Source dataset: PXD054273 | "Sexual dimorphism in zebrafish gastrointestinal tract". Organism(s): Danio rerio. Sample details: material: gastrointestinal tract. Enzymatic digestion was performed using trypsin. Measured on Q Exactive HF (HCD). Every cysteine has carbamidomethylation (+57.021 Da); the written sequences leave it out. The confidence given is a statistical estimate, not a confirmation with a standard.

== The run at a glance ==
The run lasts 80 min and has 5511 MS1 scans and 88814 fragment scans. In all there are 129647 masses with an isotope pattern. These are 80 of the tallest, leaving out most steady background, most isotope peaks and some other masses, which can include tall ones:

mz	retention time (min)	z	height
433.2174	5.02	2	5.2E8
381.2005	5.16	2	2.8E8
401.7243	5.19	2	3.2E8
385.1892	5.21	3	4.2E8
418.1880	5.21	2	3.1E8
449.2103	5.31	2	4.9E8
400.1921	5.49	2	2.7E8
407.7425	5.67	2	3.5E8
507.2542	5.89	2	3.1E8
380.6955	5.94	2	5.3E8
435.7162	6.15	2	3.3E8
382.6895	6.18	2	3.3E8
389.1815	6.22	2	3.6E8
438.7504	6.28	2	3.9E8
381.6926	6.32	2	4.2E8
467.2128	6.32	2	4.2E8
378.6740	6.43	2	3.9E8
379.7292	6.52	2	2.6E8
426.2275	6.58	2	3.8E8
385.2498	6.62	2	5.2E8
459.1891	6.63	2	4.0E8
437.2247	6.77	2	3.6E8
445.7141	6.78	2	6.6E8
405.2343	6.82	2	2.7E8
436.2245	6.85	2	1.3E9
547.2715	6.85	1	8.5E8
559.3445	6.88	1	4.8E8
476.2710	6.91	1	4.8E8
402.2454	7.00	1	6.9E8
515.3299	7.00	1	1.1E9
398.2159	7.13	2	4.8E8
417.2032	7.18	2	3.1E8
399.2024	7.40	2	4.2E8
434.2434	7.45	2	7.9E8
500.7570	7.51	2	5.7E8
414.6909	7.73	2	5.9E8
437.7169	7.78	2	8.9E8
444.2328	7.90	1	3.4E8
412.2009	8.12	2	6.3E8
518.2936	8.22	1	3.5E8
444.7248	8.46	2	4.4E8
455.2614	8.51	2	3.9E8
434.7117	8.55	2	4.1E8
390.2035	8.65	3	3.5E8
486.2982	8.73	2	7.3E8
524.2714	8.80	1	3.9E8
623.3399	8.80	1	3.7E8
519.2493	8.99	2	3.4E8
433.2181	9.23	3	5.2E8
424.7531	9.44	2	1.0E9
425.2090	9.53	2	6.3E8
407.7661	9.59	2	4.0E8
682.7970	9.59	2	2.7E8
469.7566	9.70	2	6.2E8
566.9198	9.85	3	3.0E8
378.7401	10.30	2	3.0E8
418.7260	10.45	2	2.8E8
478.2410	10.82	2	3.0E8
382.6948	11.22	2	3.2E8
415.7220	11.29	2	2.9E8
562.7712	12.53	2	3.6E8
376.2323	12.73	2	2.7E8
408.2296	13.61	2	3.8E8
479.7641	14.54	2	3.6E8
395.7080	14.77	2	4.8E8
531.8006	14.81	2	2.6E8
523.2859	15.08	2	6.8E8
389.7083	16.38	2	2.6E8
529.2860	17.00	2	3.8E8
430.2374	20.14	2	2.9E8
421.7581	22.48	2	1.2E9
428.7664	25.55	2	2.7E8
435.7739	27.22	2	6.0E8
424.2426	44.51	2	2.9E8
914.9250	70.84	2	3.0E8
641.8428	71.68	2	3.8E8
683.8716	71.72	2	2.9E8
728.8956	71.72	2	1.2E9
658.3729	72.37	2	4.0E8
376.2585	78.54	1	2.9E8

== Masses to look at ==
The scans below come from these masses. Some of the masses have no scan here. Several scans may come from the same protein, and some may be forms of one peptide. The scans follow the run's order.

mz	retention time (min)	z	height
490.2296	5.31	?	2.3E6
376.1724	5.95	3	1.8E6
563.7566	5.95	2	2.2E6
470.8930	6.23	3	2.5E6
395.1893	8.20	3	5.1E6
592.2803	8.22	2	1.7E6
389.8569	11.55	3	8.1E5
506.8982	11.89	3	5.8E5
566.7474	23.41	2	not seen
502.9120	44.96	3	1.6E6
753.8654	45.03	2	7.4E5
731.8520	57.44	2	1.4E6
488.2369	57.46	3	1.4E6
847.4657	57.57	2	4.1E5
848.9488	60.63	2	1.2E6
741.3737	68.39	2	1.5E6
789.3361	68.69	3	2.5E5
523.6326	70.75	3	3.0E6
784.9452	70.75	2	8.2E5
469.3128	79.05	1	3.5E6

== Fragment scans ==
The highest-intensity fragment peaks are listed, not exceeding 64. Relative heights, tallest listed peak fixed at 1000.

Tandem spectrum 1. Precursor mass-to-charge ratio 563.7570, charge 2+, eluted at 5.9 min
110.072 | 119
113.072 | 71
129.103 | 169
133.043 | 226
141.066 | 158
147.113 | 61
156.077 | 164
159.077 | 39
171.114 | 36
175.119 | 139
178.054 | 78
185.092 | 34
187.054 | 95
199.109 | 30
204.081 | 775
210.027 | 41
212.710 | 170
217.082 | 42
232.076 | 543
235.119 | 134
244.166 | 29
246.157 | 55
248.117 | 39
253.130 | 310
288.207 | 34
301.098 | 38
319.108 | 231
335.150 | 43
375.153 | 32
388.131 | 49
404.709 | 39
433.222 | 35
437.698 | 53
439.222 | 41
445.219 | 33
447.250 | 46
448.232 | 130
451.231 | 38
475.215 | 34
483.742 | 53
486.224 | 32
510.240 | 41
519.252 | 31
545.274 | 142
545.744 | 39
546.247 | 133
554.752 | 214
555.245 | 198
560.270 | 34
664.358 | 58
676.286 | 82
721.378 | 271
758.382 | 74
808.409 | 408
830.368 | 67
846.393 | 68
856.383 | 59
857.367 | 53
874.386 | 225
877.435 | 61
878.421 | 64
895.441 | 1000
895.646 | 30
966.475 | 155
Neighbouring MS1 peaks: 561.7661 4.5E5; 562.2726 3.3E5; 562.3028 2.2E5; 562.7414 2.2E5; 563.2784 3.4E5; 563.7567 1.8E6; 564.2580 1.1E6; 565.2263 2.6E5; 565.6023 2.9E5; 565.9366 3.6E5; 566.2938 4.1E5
Peak annotations:
156.077: y1
253.130: y2
451.231: y4
664.358: y6
721.378: y7
808.409: y8
404.709: y8 2+
895.441: y9
966.475: y10
483.742: y10 2+
232.076: b2
319.108: b3
676.286: b7
874.386: b9
437.698: b9 2+
486.224: b10 2+
235.119: y2-H2O
433.222: y4-H2O
877.435: y9-H2O
878.421: y9-NH3
439.222: y9-H2O 2+
301.098: b3-H2O
388.131: b4-H2O
856.383: b9-H2O
857.367: b9-NH3
133.043: a1
204.081: a2
846.393: a9
554.752: parent-H2O 2+
555.245: parent-NH3 2+
141.066: int(AS-H2O)
159.077: int(AS)
171.114: int(PT-CO)
199.109: int(PT)
110.072: Imm-H
Putative peptide: CASSGGRPTPH
Estimated confidence: 99%

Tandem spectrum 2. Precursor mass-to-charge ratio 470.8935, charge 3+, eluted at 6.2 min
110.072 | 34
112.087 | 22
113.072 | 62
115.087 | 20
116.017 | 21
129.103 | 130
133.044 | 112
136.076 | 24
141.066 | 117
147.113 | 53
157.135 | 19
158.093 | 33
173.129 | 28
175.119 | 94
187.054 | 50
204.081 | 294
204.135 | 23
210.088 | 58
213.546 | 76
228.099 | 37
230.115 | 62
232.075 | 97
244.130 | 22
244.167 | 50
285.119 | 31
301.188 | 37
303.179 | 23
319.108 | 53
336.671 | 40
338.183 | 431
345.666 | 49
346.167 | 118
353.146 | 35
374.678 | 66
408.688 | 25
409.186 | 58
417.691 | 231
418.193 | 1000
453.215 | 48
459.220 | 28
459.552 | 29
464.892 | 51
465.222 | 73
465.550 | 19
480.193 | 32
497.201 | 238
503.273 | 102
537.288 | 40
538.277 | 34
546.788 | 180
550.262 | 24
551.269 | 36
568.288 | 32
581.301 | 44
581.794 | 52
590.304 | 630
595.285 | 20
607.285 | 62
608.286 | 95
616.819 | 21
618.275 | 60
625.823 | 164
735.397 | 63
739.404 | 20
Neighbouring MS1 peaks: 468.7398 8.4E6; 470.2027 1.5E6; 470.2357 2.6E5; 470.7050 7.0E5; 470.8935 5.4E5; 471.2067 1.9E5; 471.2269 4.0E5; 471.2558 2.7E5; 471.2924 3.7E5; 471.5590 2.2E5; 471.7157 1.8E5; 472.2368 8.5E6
Relative to scan 1, the neutral mass is about 284.16 Da heavier. Shared peaks include that scan's b2 and b3. Moved by the same mass, divided by the ion's charge: scan 1's y2 to 537.288 (y5 here), y4 to 735.397 (y7 here), y8 2+ to 546.788 (y11 2+ here), y10 2+ to 625.823 (y13 2+ here).
Peak annotations:
175.119: y1
303.179: y3
537.288: y5
735.397: y7
503.273: y10 2+
546.788: y11 2+
590.304: y12 2+
625.823: y13 2+
232.075: b2
319.108: b3
158.093: y1-NH3
538.277: y11-NH3 2+
581.301: y12-H2O 2+
581.794: y12-NH3 2+
616.819: y13-H2O 2+
133.044: a1
204.081: a2
464.892: parent-H2O 3+
465.222: parent-NH3 3+
110.072: Imm-H
112.087: Imm-R-NH3
Putative peptide: CASSGGRPTPHAGR
Estimated confidence: 99%

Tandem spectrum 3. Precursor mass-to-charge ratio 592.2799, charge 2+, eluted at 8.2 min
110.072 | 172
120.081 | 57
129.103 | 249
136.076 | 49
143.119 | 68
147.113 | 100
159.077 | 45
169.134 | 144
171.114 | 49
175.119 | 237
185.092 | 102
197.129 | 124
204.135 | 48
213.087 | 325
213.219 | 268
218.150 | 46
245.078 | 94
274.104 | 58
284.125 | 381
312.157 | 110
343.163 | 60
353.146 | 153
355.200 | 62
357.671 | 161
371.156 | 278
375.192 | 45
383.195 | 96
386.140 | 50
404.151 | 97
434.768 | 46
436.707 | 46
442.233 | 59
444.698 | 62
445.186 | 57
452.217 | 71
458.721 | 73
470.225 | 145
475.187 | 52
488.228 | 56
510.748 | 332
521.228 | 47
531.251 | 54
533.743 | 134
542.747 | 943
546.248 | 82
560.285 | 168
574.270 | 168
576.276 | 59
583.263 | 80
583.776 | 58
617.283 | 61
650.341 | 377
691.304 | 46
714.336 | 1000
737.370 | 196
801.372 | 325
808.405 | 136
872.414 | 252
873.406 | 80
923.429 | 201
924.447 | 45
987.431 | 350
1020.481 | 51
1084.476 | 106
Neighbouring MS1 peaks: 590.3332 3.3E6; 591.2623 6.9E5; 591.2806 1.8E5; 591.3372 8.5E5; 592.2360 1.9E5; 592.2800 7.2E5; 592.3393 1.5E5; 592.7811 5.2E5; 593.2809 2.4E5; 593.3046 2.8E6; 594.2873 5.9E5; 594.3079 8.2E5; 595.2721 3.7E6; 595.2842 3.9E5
Peak annotations:
175.119: y1
546.248: y4
617.283: y5
714.336: y6
357.671: y6 2+
801.372: y7
872.414: y8
436.707: y8 2+
987.431: y9
1084.476: y10
542.747: y10 2+
197.129: b2
312.157: b3
383.195: b4
470.225: b5
650.341: y6-CH4SO
737.370: y7-CH4SO
808.405: y8-CH4SO
923.429: y9-CH4SO
1020.481: y10-CH4SO
510.748: y10-CH4SO 2+
533.743: y10-H2O 2+
452.217: b5-H2O
169.134: a2
355.200: a4
442.233: a5
560.285: parent-CH4SO 2+
159.077: int(AS)
185.092: int(SP)
213.087: int(PD)
274.104: int(DAS)
284.125: int(PDA)
343.163: int(SPAS)
371.156: int(PDAS)
110.072: Imm-H
Putative peptide: VPDASPASM[Oxidation]HR
Estimated confidence: 99%

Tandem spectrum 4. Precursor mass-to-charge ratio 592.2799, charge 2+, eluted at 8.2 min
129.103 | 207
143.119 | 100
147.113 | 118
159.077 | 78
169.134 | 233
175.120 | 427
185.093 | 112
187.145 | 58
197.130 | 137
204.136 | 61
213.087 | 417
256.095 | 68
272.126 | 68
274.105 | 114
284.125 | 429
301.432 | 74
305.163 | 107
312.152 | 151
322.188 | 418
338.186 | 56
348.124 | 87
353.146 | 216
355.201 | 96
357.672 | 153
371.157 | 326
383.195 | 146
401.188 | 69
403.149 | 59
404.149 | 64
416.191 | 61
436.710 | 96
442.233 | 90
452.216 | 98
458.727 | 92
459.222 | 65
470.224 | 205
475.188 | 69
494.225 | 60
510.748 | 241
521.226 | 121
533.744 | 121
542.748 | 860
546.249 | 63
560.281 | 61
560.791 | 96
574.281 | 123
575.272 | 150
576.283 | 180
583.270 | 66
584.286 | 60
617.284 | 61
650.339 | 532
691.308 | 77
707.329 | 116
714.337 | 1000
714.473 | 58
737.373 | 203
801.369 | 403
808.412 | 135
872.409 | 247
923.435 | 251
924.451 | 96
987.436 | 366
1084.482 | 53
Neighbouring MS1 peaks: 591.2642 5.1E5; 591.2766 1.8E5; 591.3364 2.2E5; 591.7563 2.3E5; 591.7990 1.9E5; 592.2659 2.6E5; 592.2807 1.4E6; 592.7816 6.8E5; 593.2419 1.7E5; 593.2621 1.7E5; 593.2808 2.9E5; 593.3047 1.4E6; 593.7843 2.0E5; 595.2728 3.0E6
The same precursor as scan 3 and at about the same time. Shared peaks include scan 3's y6, y6 2+, y7, y8, y8 2+, y9, y10 and y10 2+.
Peak annotations:
175.120: y1
459.222: y3
546.249: y4
617.284: y5
714.337: y6
357.672: y6 2+
801.369: y7
401.188: y7 2+
872.409: y8
436.710: y8 2+
987.436: y9
494.225: y9 2+
1084.482: y10
542.748: y10 2+
197.130: b2
312.152: b3
383.195: b4
470.224: b5
650.339: y6-CH4SO
737.373: y7-CH4SO
808.412: y8-CH4SO
923.435: y9-CH4SO
510.748: y10-CH4SO 2+
533.744: y10-H2O 2+
452.216: b5-H2O
707.329: b8-H2O
169.134: a2
355.201: a4
442.233: a5
560.281: parent-CH4SO 2+
583.270: parent-H2O 2+
159.077: int(AS)
185.093: int(SP)
213.087: int(PD)
256.095: int(DAS-H2O)
274.105: int(DAS)
284.125: int(PDA)
371.157: int(PDAS)
Putative peptide: VPDASPASM[Oxidation]HR
Estimated confidence: 99%

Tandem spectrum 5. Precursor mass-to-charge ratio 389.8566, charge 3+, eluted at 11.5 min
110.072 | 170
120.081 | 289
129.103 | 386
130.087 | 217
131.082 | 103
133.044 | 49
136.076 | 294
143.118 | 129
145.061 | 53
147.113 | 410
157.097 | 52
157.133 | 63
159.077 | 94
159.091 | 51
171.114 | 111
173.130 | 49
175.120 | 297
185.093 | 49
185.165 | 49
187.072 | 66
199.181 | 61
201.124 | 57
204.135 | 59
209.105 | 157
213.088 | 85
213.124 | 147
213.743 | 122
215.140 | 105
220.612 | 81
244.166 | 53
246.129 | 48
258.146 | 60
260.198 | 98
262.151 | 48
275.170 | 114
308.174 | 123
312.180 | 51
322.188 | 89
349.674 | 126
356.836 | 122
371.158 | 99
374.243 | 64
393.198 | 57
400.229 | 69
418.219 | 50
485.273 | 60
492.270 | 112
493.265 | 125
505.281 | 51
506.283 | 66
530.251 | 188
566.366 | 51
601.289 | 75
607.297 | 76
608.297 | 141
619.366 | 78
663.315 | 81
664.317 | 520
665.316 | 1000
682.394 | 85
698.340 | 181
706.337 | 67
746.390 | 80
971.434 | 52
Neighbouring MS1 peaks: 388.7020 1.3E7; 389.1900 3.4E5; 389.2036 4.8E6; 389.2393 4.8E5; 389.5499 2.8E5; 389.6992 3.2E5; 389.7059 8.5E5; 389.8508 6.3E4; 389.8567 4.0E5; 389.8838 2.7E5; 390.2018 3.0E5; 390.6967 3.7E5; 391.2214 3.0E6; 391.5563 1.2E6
Compared with scan 3, the neutral mass is about 16.00 Da lighter. Recurring here: that scan's y1. Moved by the same mass, divided by the ion's charge: scan 3's y4 to 530.251, y5 to 601.289, y6 to 698.340, y6 2+ to 349.674, y9 to 971.434.
Peak annotations:
175.120: y1
312.180: y2
530.251: y4
601.289: y5
698.340: y6
349.674: y6 2+
971.434: y9
356.836: y10 3+
110.072: Imm-H
Putative peptide: VPDASPASMHR
Estimated confidence: 90%
Looks chimeric with: IAHVPM[Oxidation]QVGAK (3+), giving y1 147.113, y3 275.170, b3 322.188, y4 374.243, y7 746.390

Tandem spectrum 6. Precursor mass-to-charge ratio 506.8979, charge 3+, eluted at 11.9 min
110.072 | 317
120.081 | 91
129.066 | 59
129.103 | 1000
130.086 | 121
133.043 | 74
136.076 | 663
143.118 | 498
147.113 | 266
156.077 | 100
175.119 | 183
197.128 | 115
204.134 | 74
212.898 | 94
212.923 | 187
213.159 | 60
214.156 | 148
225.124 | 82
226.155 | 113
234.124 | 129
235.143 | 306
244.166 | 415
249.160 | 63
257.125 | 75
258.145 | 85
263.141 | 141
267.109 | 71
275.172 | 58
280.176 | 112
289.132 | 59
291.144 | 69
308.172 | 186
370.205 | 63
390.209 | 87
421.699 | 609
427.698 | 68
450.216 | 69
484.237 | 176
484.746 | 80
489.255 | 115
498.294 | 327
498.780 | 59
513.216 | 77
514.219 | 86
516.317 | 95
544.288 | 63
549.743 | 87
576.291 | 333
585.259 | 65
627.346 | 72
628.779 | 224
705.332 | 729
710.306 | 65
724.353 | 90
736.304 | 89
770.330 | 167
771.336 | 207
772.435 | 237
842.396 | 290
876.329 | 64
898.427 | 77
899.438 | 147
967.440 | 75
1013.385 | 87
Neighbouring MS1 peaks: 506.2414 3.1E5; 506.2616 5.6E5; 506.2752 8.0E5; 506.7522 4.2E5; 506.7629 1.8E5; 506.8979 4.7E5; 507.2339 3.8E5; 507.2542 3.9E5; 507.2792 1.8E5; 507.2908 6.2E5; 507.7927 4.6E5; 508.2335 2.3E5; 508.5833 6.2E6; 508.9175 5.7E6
Peak annotations:
147.113: y1
244.166: y2
544.288: y4
967.440: y8
549.743: y9 2+
585.259: y10 2+
628.779: y11 2+
710.306: y12 2+
263.141: b2
129.103: y1-H2O
130.086: y1-NH3
226.155: y2-H2O
235.143: a2
110.072: Imm-H
136.076: Imm-Y
Putative peptide: VYSAMGNHDYHPK
Estimated confidence: 99%

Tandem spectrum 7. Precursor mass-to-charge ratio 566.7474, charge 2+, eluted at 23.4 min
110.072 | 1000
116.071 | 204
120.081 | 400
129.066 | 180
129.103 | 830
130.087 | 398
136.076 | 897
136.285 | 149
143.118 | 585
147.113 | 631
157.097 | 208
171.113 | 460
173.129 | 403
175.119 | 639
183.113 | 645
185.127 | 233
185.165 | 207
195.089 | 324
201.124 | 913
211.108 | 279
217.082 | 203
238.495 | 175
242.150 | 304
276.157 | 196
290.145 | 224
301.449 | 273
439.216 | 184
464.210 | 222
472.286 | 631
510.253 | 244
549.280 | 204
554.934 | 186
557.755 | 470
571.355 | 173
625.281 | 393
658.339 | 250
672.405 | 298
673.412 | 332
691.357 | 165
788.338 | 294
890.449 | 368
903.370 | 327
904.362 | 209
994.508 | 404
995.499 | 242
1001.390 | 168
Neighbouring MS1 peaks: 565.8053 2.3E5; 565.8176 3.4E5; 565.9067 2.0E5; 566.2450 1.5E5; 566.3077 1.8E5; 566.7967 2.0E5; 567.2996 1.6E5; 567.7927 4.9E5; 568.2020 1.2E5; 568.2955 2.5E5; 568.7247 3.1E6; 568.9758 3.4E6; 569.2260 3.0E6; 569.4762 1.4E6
Peak annotations:
147.113: y1
276.157: y2
439.216: y3
510.253: y4
625.281: y5
788.338: y6
903.370: y7
129.103: y1-H2O
130.087: y1-NH3
211.108: b2-H2O
201.124: a2
136.076: Imm-Y
Putative peptide: EVDYDAYEK as its M+1 isotope
Estimated confidence: 99%

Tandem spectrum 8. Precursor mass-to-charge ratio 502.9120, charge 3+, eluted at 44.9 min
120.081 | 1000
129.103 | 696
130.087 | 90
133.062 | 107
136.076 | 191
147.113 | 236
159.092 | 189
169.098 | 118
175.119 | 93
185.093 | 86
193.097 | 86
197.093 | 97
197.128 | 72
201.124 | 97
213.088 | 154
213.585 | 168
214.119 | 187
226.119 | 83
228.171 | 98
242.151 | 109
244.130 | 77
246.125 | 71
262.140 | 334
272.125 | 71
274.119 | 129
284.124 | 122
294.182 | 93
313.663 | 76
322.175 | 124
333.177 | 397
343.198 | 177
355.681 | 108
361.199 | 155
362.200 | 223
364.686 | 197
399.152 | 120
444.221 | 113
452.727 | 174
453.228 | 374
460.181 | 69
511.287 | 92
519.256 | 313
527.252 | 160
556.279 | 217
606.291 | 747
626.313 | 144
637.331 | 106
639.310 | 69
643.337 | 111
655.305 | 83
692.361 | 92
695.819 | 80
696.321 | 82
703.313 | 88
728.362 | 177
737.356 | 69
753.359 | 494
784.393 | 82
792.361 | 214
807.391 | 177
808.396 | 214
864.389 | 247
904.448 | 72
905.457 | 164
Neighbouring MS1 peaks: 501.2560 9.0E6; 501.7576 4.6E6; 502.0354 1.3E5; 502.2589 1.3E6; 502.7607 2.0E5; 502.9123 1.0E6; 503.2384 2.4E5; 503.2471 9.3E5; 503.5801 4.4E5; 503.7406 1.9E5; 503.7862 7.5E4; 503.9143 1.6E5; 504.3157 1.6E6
Peak annotations:
147.113: y1
262.140: y2
333.177: y3
519.256: y4
606.291: y5
753.359: y6
228.171: b2
343.198: b3
511.287: b5
626.313: b6
313.663: b6 2+
129.103: y1-H2O
130.087: y1-NH3
244.130: y2-H2O
864.389: y7-NH3
695.819: y12-NH3 2+
169.098: int(PA)
185.093: int(DP-CO)
213.088: int(DP)
246.125: int(SW-CO)
274.119: int(SW)
284.124: int(DPA)
399.152: int(DPAD)
460.181: int(SWAD)
120.081: Imm-F
159.092: Imm-W
696.321: y12-NH3 2+ M+1
Putative peptide: VKDPADQFSWADK
Estimated confidence: 99%

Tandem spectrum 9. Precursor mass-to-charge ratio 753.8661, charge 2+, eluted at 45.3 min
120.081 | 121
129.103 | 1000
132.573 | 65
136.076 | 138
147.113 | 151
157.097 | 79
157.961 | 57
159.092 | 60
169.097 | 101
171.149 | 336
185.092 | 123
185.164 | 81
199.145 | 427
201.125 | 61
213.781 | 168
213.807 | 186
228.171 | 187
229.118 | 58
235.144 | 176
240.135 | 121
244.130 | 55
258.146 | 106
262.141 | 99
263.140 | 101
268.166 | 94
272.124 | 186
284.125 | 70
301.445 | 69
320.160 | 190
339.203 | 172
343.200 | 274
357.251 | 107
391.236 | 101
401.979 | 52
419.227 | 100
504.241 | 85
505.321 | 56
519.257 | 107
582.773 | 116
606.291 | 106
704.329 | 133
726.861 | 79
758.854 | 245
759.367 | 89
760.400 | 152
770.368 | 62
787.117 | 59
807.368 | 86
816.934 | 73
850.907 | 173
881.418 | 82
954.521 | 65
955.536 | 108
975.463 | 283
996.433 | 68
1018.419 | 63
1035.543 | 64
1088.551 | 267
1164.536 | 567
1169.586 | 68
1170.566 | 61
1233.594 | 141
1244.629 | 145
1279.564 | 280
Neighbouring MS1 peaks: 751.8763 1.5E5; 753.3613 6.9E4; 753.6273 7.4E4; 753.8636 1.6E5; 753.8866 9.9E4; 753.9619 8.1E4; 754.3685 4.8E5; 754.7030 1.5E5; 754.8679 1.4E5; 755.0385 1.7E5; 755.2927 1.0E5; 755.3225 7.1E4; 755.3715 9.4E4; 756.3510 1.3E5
Same neutral mass as scan 8, at another charge and at about the same time. Recurring here: that scan's b2, b3, y1, y2, y4 and y5.
Peak annotations:
147.113: y1
262.141: y2
519.257: y4
606.291: y5
881.418: y7
1164.536: y10
582.773: y10 2+
1279.564: y11
704.329: y12 2+
228.171: b2
343.200: b3
129.103: y1-H2O
244.130: y2-H2O
284.125: int(DPA)
120.081: Imm-F
159.092: Imm-W
Putative peptide: VKDPADQFSWADK
Estimated confidence: 99%

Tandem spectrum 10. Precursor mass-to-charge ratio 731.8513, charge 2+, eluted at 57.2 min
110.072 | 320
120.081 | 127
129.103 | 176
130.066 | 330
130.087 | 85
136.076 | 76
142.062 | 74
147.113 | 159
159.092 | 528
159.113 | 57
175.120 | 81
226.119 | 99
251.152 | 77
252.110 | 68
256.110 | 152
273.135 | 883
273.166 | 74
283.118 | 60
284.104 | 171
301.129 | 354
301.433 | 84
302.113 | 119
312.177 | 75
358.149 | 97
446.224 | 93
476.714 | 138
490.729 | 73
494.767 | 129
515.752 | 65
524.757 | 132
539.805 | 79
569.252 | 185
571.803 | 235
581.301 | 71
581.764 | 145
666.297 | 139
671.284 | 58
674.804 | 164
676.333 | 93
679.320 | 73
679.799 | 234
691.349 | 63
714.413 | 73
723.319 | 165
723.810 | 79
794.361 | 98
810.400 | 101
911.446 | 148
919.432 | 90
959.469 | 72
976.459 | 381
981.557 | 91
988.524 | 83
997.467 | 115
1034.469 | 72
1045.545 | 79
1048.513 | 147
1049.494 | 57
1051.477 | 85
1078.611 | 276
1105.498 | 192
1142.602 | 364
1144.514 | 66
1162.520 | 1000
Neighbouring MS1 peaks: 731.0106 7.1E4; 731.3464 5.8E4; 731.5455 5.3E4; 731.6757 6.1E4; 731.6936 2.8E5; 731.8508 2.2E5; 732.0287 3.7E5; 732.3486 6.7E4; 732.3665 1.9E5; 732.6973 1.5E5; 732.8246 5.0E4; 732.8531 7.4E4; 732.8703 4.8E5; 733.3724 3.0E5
Peak annotations:
147.113: y1
810.400: y7
911.446: y8
1048.513: y9
524.757: y9 2+
581.301: y10 2+
302.113: b2
129.103: y1-H2O
130.087: y1-NH3
515.752: y9-H2O 2+
284.104: b2-H2O
110.072: Imm-H
120.081: Imm-F
159.092: Imm-W
Putative peptide: DWLHTASQETFK
Estimated confidence: 90%

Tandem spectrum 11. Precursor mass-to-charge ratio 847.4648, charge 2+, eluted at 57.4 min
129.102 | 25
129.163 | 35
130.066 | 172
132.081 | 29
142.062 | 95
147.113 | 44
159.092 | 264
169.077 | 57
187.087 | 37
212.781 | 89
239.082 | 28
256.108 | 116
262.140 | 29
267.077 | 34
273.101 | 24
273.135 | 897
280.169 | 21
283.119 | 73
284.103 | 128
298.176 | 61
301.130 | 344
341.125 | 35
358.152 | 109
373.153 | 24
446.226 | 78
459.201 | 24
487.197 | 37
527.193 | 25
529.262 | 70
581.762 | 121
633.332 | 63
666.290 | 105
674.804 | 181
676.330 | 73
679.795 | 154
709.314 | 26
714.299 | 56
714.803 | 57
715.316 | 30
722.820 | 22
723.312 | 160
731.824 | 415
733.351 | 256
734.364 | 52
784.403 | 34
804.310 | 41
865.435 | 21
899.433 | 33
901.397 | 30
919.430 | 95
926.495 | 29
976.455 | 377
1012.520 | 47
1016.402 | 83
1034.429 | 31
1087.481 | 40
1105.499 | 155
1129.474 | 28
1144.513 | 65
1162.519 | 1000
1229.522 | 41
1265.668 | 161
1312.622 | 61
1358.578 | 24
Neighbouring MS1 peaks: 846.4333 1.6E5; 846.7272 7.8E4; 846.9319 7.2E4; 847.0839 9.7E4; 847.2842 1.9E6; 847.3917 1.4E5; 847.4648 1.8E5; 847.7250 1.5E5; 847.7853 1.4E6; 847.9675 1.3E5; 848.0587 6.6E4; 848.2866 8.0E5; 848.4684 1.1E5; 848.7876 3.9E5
Peak annotations:
784.403: y8
899.433: y9
1012.520: y10
1265.668: y13
633.332: y13 2+
298.176: b3-H2O
Putative peptide: ITTLPGVIDGGNNPGIR
Estimated confidence: 50%
Alternatives: something else (50%)

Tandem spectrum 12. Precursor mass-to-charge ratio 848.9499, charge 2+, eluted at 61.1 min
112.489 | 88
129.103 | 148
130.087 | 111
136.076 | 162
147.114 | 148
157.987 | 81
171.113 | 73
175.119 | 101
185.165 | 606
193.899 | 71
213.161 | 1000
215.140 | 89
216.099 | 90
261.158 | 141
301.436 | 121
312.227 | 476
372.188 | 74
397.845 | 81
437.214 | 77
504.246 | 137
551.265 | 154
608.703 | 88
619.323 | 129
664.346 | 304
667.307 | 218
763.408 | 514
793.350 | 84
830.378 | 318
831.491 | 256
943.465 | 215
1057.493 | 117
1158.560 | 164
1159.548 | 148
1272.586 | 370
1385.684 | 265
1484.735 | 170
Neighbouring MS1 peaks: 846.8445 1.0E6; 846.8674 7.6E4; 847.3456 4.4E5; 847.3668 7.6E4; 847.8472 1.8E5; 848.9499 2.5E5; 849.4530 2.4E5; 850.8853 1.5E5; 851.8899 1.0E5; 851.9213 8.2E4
Peak annotations:
147.114: y1
261.158: y2
504.246: y4
667.307: y5
830.378: y6
943.465: y7
1057.493: y8
1158.560: y9
1272.586: y10
1385.684: y11
1484.735: y12
213.161: b2
312.227: b3
129.103: y1-H2O
130.087: y1-NH3
372.188: y3-NH3
185.165: a2
216.099: int(NT)
136.076: Imm-Y
Putative peptide: VIVLNTNLYYDQNK
Estimated confidence: 99%

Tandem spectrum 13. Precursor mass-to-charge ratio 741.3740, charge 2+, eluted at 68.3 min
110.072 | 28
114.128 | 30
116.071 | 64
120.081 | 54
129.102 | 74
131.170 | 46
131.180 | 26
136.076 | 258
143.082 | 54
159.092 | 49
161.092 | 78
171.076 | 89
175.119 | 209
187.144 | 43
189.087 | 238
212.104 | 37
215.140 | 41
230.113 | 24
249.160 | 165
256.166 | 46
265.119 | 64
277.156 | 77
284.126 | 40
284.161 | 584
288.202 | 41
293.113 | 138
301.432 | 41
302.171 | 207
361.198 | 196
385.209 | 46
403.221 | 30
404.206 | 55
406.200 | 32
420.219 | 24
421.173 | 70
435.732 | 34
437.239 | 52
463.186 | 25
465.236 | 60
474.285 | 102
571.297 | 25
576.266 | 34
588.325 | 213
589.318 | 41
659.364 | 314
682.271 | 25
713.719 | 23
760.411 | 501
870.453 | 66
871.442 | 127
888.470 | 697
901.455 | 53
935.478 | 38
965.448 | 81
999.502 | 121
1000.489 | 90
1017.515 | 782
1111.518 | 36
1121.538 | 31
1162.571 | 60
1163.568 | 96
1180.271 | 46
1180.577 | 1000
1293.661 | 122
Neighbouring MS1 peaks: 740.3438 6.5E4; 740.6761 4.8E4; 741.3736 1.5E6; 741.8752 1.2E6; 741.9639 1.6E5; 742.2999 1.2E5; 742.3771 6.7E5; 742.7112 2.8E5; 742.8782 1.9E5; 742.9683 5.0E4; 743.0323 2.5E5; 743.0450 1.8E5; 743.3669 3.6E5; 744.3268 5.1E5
Peak annotations:
175.119: y1
361.198: y2
474.285: y3
588.325: y4
659.364: y5
760.411: y6
888.470: y7
1017.515: y8
1180.577: y9
1293.661: y10
189.087: b2
302.171: b3
465.236: b4
571.297: y4-NH3
870.453: y7-H2O
871.442: y7-NH3
435.732: y7-H2O 2+
999.502: y8-H2O
1000.489: y8-NH3
1162.571: y9-H2O
171.076: b2-H2O
284.161: b3-H2O
576.266: b5-H2O
161.092: a2
437.239: a4
187.144: int(TI-CO)
212.104: int(QT-H2O)
215.140: int(TI)
230.113: int(QT)
249.160: int(IY-CO)
265.119: int(YE-CO)
277.156: int(IY)
293.113: int(YE)
406.200: int(IYE)
421.173: int(YEQ)
136.076: Imm-Y
159.092: Imm-W
Putative peptide: STIYEQTANLWR
Estimated confidence: 99%

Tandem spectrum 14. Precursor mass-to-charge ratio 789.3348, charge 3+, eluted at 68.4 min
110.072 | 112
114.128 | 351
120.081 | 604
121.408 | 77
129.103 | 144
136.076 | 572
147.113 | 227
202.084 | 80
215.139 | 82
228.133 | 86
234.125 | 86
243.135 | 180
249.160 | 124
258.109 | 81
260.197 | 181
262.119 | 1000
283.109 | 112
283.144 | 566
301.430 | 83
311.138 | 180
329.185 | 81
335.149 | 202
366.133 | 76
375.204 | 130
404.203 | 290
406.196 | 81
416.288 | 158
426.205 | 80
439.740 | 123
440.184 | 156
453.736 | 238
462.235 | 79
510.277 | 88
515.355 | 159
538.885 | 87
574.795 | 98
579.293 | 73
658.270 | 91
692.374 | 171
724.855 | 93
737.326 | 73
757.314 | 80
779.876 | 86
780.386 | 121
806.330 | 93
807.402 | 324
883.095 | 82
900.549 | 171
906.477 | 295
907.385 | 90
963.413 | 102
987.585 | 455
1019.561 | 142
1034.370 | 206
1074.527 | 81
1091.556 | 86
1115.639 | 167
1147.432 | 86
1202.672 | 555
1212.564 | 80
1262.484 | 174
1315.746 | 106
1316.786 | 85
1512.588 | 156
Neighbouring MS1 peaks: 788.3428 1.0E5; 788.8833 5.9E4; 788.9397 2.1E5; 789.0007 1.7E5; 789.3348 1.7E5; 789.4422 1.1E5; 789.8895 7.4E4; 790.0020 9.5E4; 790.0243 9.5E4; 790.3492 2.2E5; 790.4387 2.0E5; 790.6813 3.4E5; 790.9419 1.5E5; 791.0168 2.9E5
Peak annotations:
335.149: y2
658.270: y5
1034.370: y8
1262.484: y10
1512.588: y12
806.330: y13 2+
963.413: y16 2+
311.138: b2
440.184: b3
737.326: b6-NH3
283.144: a2
110.072: Imm-H
120.081: Imm-F
136.076: Imm-Y
Putative peptide: YFELNSVSYDLSECHADCR as its M+1 isotope
Estimated confidence: 90%

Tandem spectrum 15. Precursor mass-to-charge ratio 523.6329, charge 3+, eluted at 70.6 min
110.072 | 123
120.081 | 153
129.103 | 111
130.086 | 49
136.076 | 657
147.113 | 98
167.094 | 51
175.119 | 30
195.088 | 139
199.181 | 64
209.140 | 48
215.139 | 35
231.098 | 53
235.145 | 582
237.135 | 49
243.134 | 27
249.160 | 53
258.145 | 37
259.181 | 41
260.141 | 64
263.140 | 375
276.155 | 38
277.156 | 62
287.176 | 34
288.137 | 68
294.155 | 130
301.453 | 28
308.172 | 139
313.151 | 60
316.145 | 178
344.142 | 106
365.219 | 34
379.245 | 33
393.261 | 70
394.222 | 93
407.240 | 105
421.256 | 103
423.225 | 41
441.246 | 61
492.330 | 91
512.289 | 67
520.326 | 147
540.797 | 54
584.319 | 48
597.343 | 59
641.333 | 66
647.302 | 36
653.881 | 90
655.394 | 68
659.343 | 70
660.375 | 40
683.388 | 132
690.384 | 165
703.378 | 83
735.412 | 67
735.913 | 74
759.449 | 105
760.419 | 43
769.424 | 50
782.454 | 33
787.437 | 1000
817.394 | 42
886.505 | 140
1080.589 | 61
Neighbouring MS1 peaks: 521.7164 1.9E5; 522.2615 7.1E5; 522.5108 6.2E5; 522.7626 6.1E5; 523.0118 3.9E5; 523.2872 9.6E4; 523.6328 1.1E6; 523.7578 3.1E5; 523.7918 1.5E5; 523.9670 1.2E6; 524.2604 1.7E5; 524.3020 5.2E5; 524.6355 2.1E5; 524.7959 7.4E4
Peak annotations:
147.113: y1
276.155: y2
423.225: y3
690.384: y6
787.437: y7
394.222: y7 2+
886.505: y8
512.289: y9 2+
1080.589: y10
540.797: y10 2+
597.343: y11 2+
653.881: y12 2+
735.412: y13 2+
263.140: b2
683.388: b6
782.454: b7
129.103: y1-H2O
130.086: y1-NH3
258.145: y2-H2O
769.424: y7-H2O
235.145: a2
655.394: a6
167.094: int(GH-CO)
195.088: int(GH)
209.140: int(HV-CO)
237.135: int(HV)
249.160: int(YL-CO)
277.156: int(YL)
294.155: int(GHV)
308.172: int(IGH)
365.219: int(PPGL)
407.240: int(IGHV)
421.256: int(LIGH)
641.333: int(PPGLFE)
110.072: Imm-H
120.081: Imm-F
136.076: Imm-Y
735.913: y13 2+ M+1
Putative peptide: VYLIGHVPPGLFEK
Estimated confidence: 99%

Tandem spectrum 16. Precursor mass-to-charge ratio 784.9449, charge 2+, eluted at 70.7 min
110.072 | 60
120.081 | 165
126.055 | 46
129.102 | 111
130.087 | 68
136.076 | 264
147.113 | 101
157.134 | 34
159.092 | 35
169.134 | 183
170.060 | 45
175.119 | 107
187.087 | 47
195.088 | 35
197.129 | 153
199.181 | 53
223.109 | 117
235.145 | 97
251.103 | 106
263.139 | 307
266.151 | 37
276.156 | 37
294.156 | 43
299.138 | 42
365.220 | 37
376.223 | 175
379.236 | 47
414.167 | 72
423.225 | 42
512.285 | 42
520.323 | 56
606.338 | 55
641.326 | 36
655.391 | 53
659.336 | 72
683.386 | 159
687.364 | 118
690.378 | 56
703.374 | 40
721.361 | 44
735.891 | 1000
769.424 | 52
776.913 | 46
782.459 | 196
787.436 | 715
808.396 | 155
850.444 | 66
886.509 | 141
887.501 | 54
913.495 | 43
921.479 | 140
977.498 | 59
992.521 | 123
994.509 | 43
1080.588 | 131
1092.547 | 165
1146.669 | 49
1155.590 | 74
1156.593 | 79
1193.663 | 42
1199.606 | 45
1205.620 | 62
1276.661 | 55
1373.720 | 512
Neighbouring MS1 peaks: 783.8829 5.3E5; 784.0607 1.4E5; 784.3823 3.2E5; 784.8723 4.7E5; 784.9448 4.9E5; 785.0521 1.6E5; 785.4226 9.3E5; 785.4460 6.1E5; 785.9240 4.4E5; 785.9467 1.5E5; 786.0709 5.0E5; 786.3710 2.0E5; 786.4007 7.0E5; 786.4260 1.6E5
The same neutral mass as scan 15, in a different charge state and at about the same time. The peaks in common include scan 15's y1, y2, y3, y6, y7, y8, y9 2+ and y10.
Peak annotations:
147.113: y1
276.156: y2
423.225: y3
690.378: y6
787.436: y7
886.509: y8
512.285: y9 2+
1080.588: y10
1193.663: y11
263.139: b2
376.223: b3
683.386: b6
782.459: b7
1146.669: b11
129.102: y1-H2O
130.087: y1-NH3
769.424: y7-H2O
235.145: a2
655.391: a6
294.156: int(GHV)
365.220: int(PPGL)
641.326: int(PPGLFE)
110.072: Imm-H
120.081: Imm-F
136.076: Imm-Y
Putative peptide: VYLIGHVPPGLFEK
Estimated confidence: 99%

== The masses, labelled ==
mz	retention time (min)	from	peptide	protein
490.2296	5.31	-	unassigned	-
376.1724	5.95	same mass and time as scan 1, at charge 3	CASSGGRPTPH	smpdl3b
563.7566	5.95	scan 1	CASSGGRPTPH	smpdl3b
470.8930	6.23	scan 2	CASSGGRPTPHAGR	smpdl3b
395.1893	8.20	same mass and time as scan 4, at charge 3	VPDASPASM[Oxidation]HR	smpdl3b
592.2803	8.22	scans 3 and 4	VPDASPASM[Oxidation]HR	smpdl3b
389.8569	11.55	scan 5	VPDASPASMHR	smpdl3b
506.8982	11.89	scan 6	VYSAMGNHDYHPK	smpdl3b
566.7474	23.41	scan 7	EVDYDAYEK as its M+1 isotope	smpdl3b
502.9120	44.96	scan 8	VKDPADQFSWADK	smpdl3b
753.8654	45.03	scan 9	VKDPADQFSWADK	smpdl3b
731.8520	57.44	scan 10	DWLHTASQETFK	smpdl3b
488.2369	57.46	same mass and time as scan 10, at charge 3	DWLHTASQETFK	smpdl3b
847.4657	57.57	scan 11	ITTLPGVIDGGNNPGIR (uncertain)	smpdl3b, if the peptide is right
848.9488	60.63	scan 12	VIVLNTNLYYDQNK	smpdl3b
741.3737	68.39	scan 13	STIYEQTANLWR	smpdl3b
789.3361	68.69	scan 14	YFELNSVSYDLSECHADCR as its M+1 isotope	smpdl3b
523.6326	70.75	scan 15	VYLIGHVPPGLFEK	smpdl3b
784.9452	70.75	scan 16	VYLIGHVPPGLFEK	smpdl3b
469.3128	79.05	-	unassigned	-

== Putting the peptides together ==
- Scans 1, 2, 3, 4, 5, 6, 7, 8, 9, 10, 12, 13, 14, 15 and 16: 11 peptides of Acid sphingomyelinase-like phosphodiesterase (smpdl3b, A0A8M1P530). These scans cover residues 48-61, 131-143, 151-174, 191-204, 209-221, 233-246, 368-378, 393-411 and 420-428 of its 457 residues. Scan 11 may belong here too.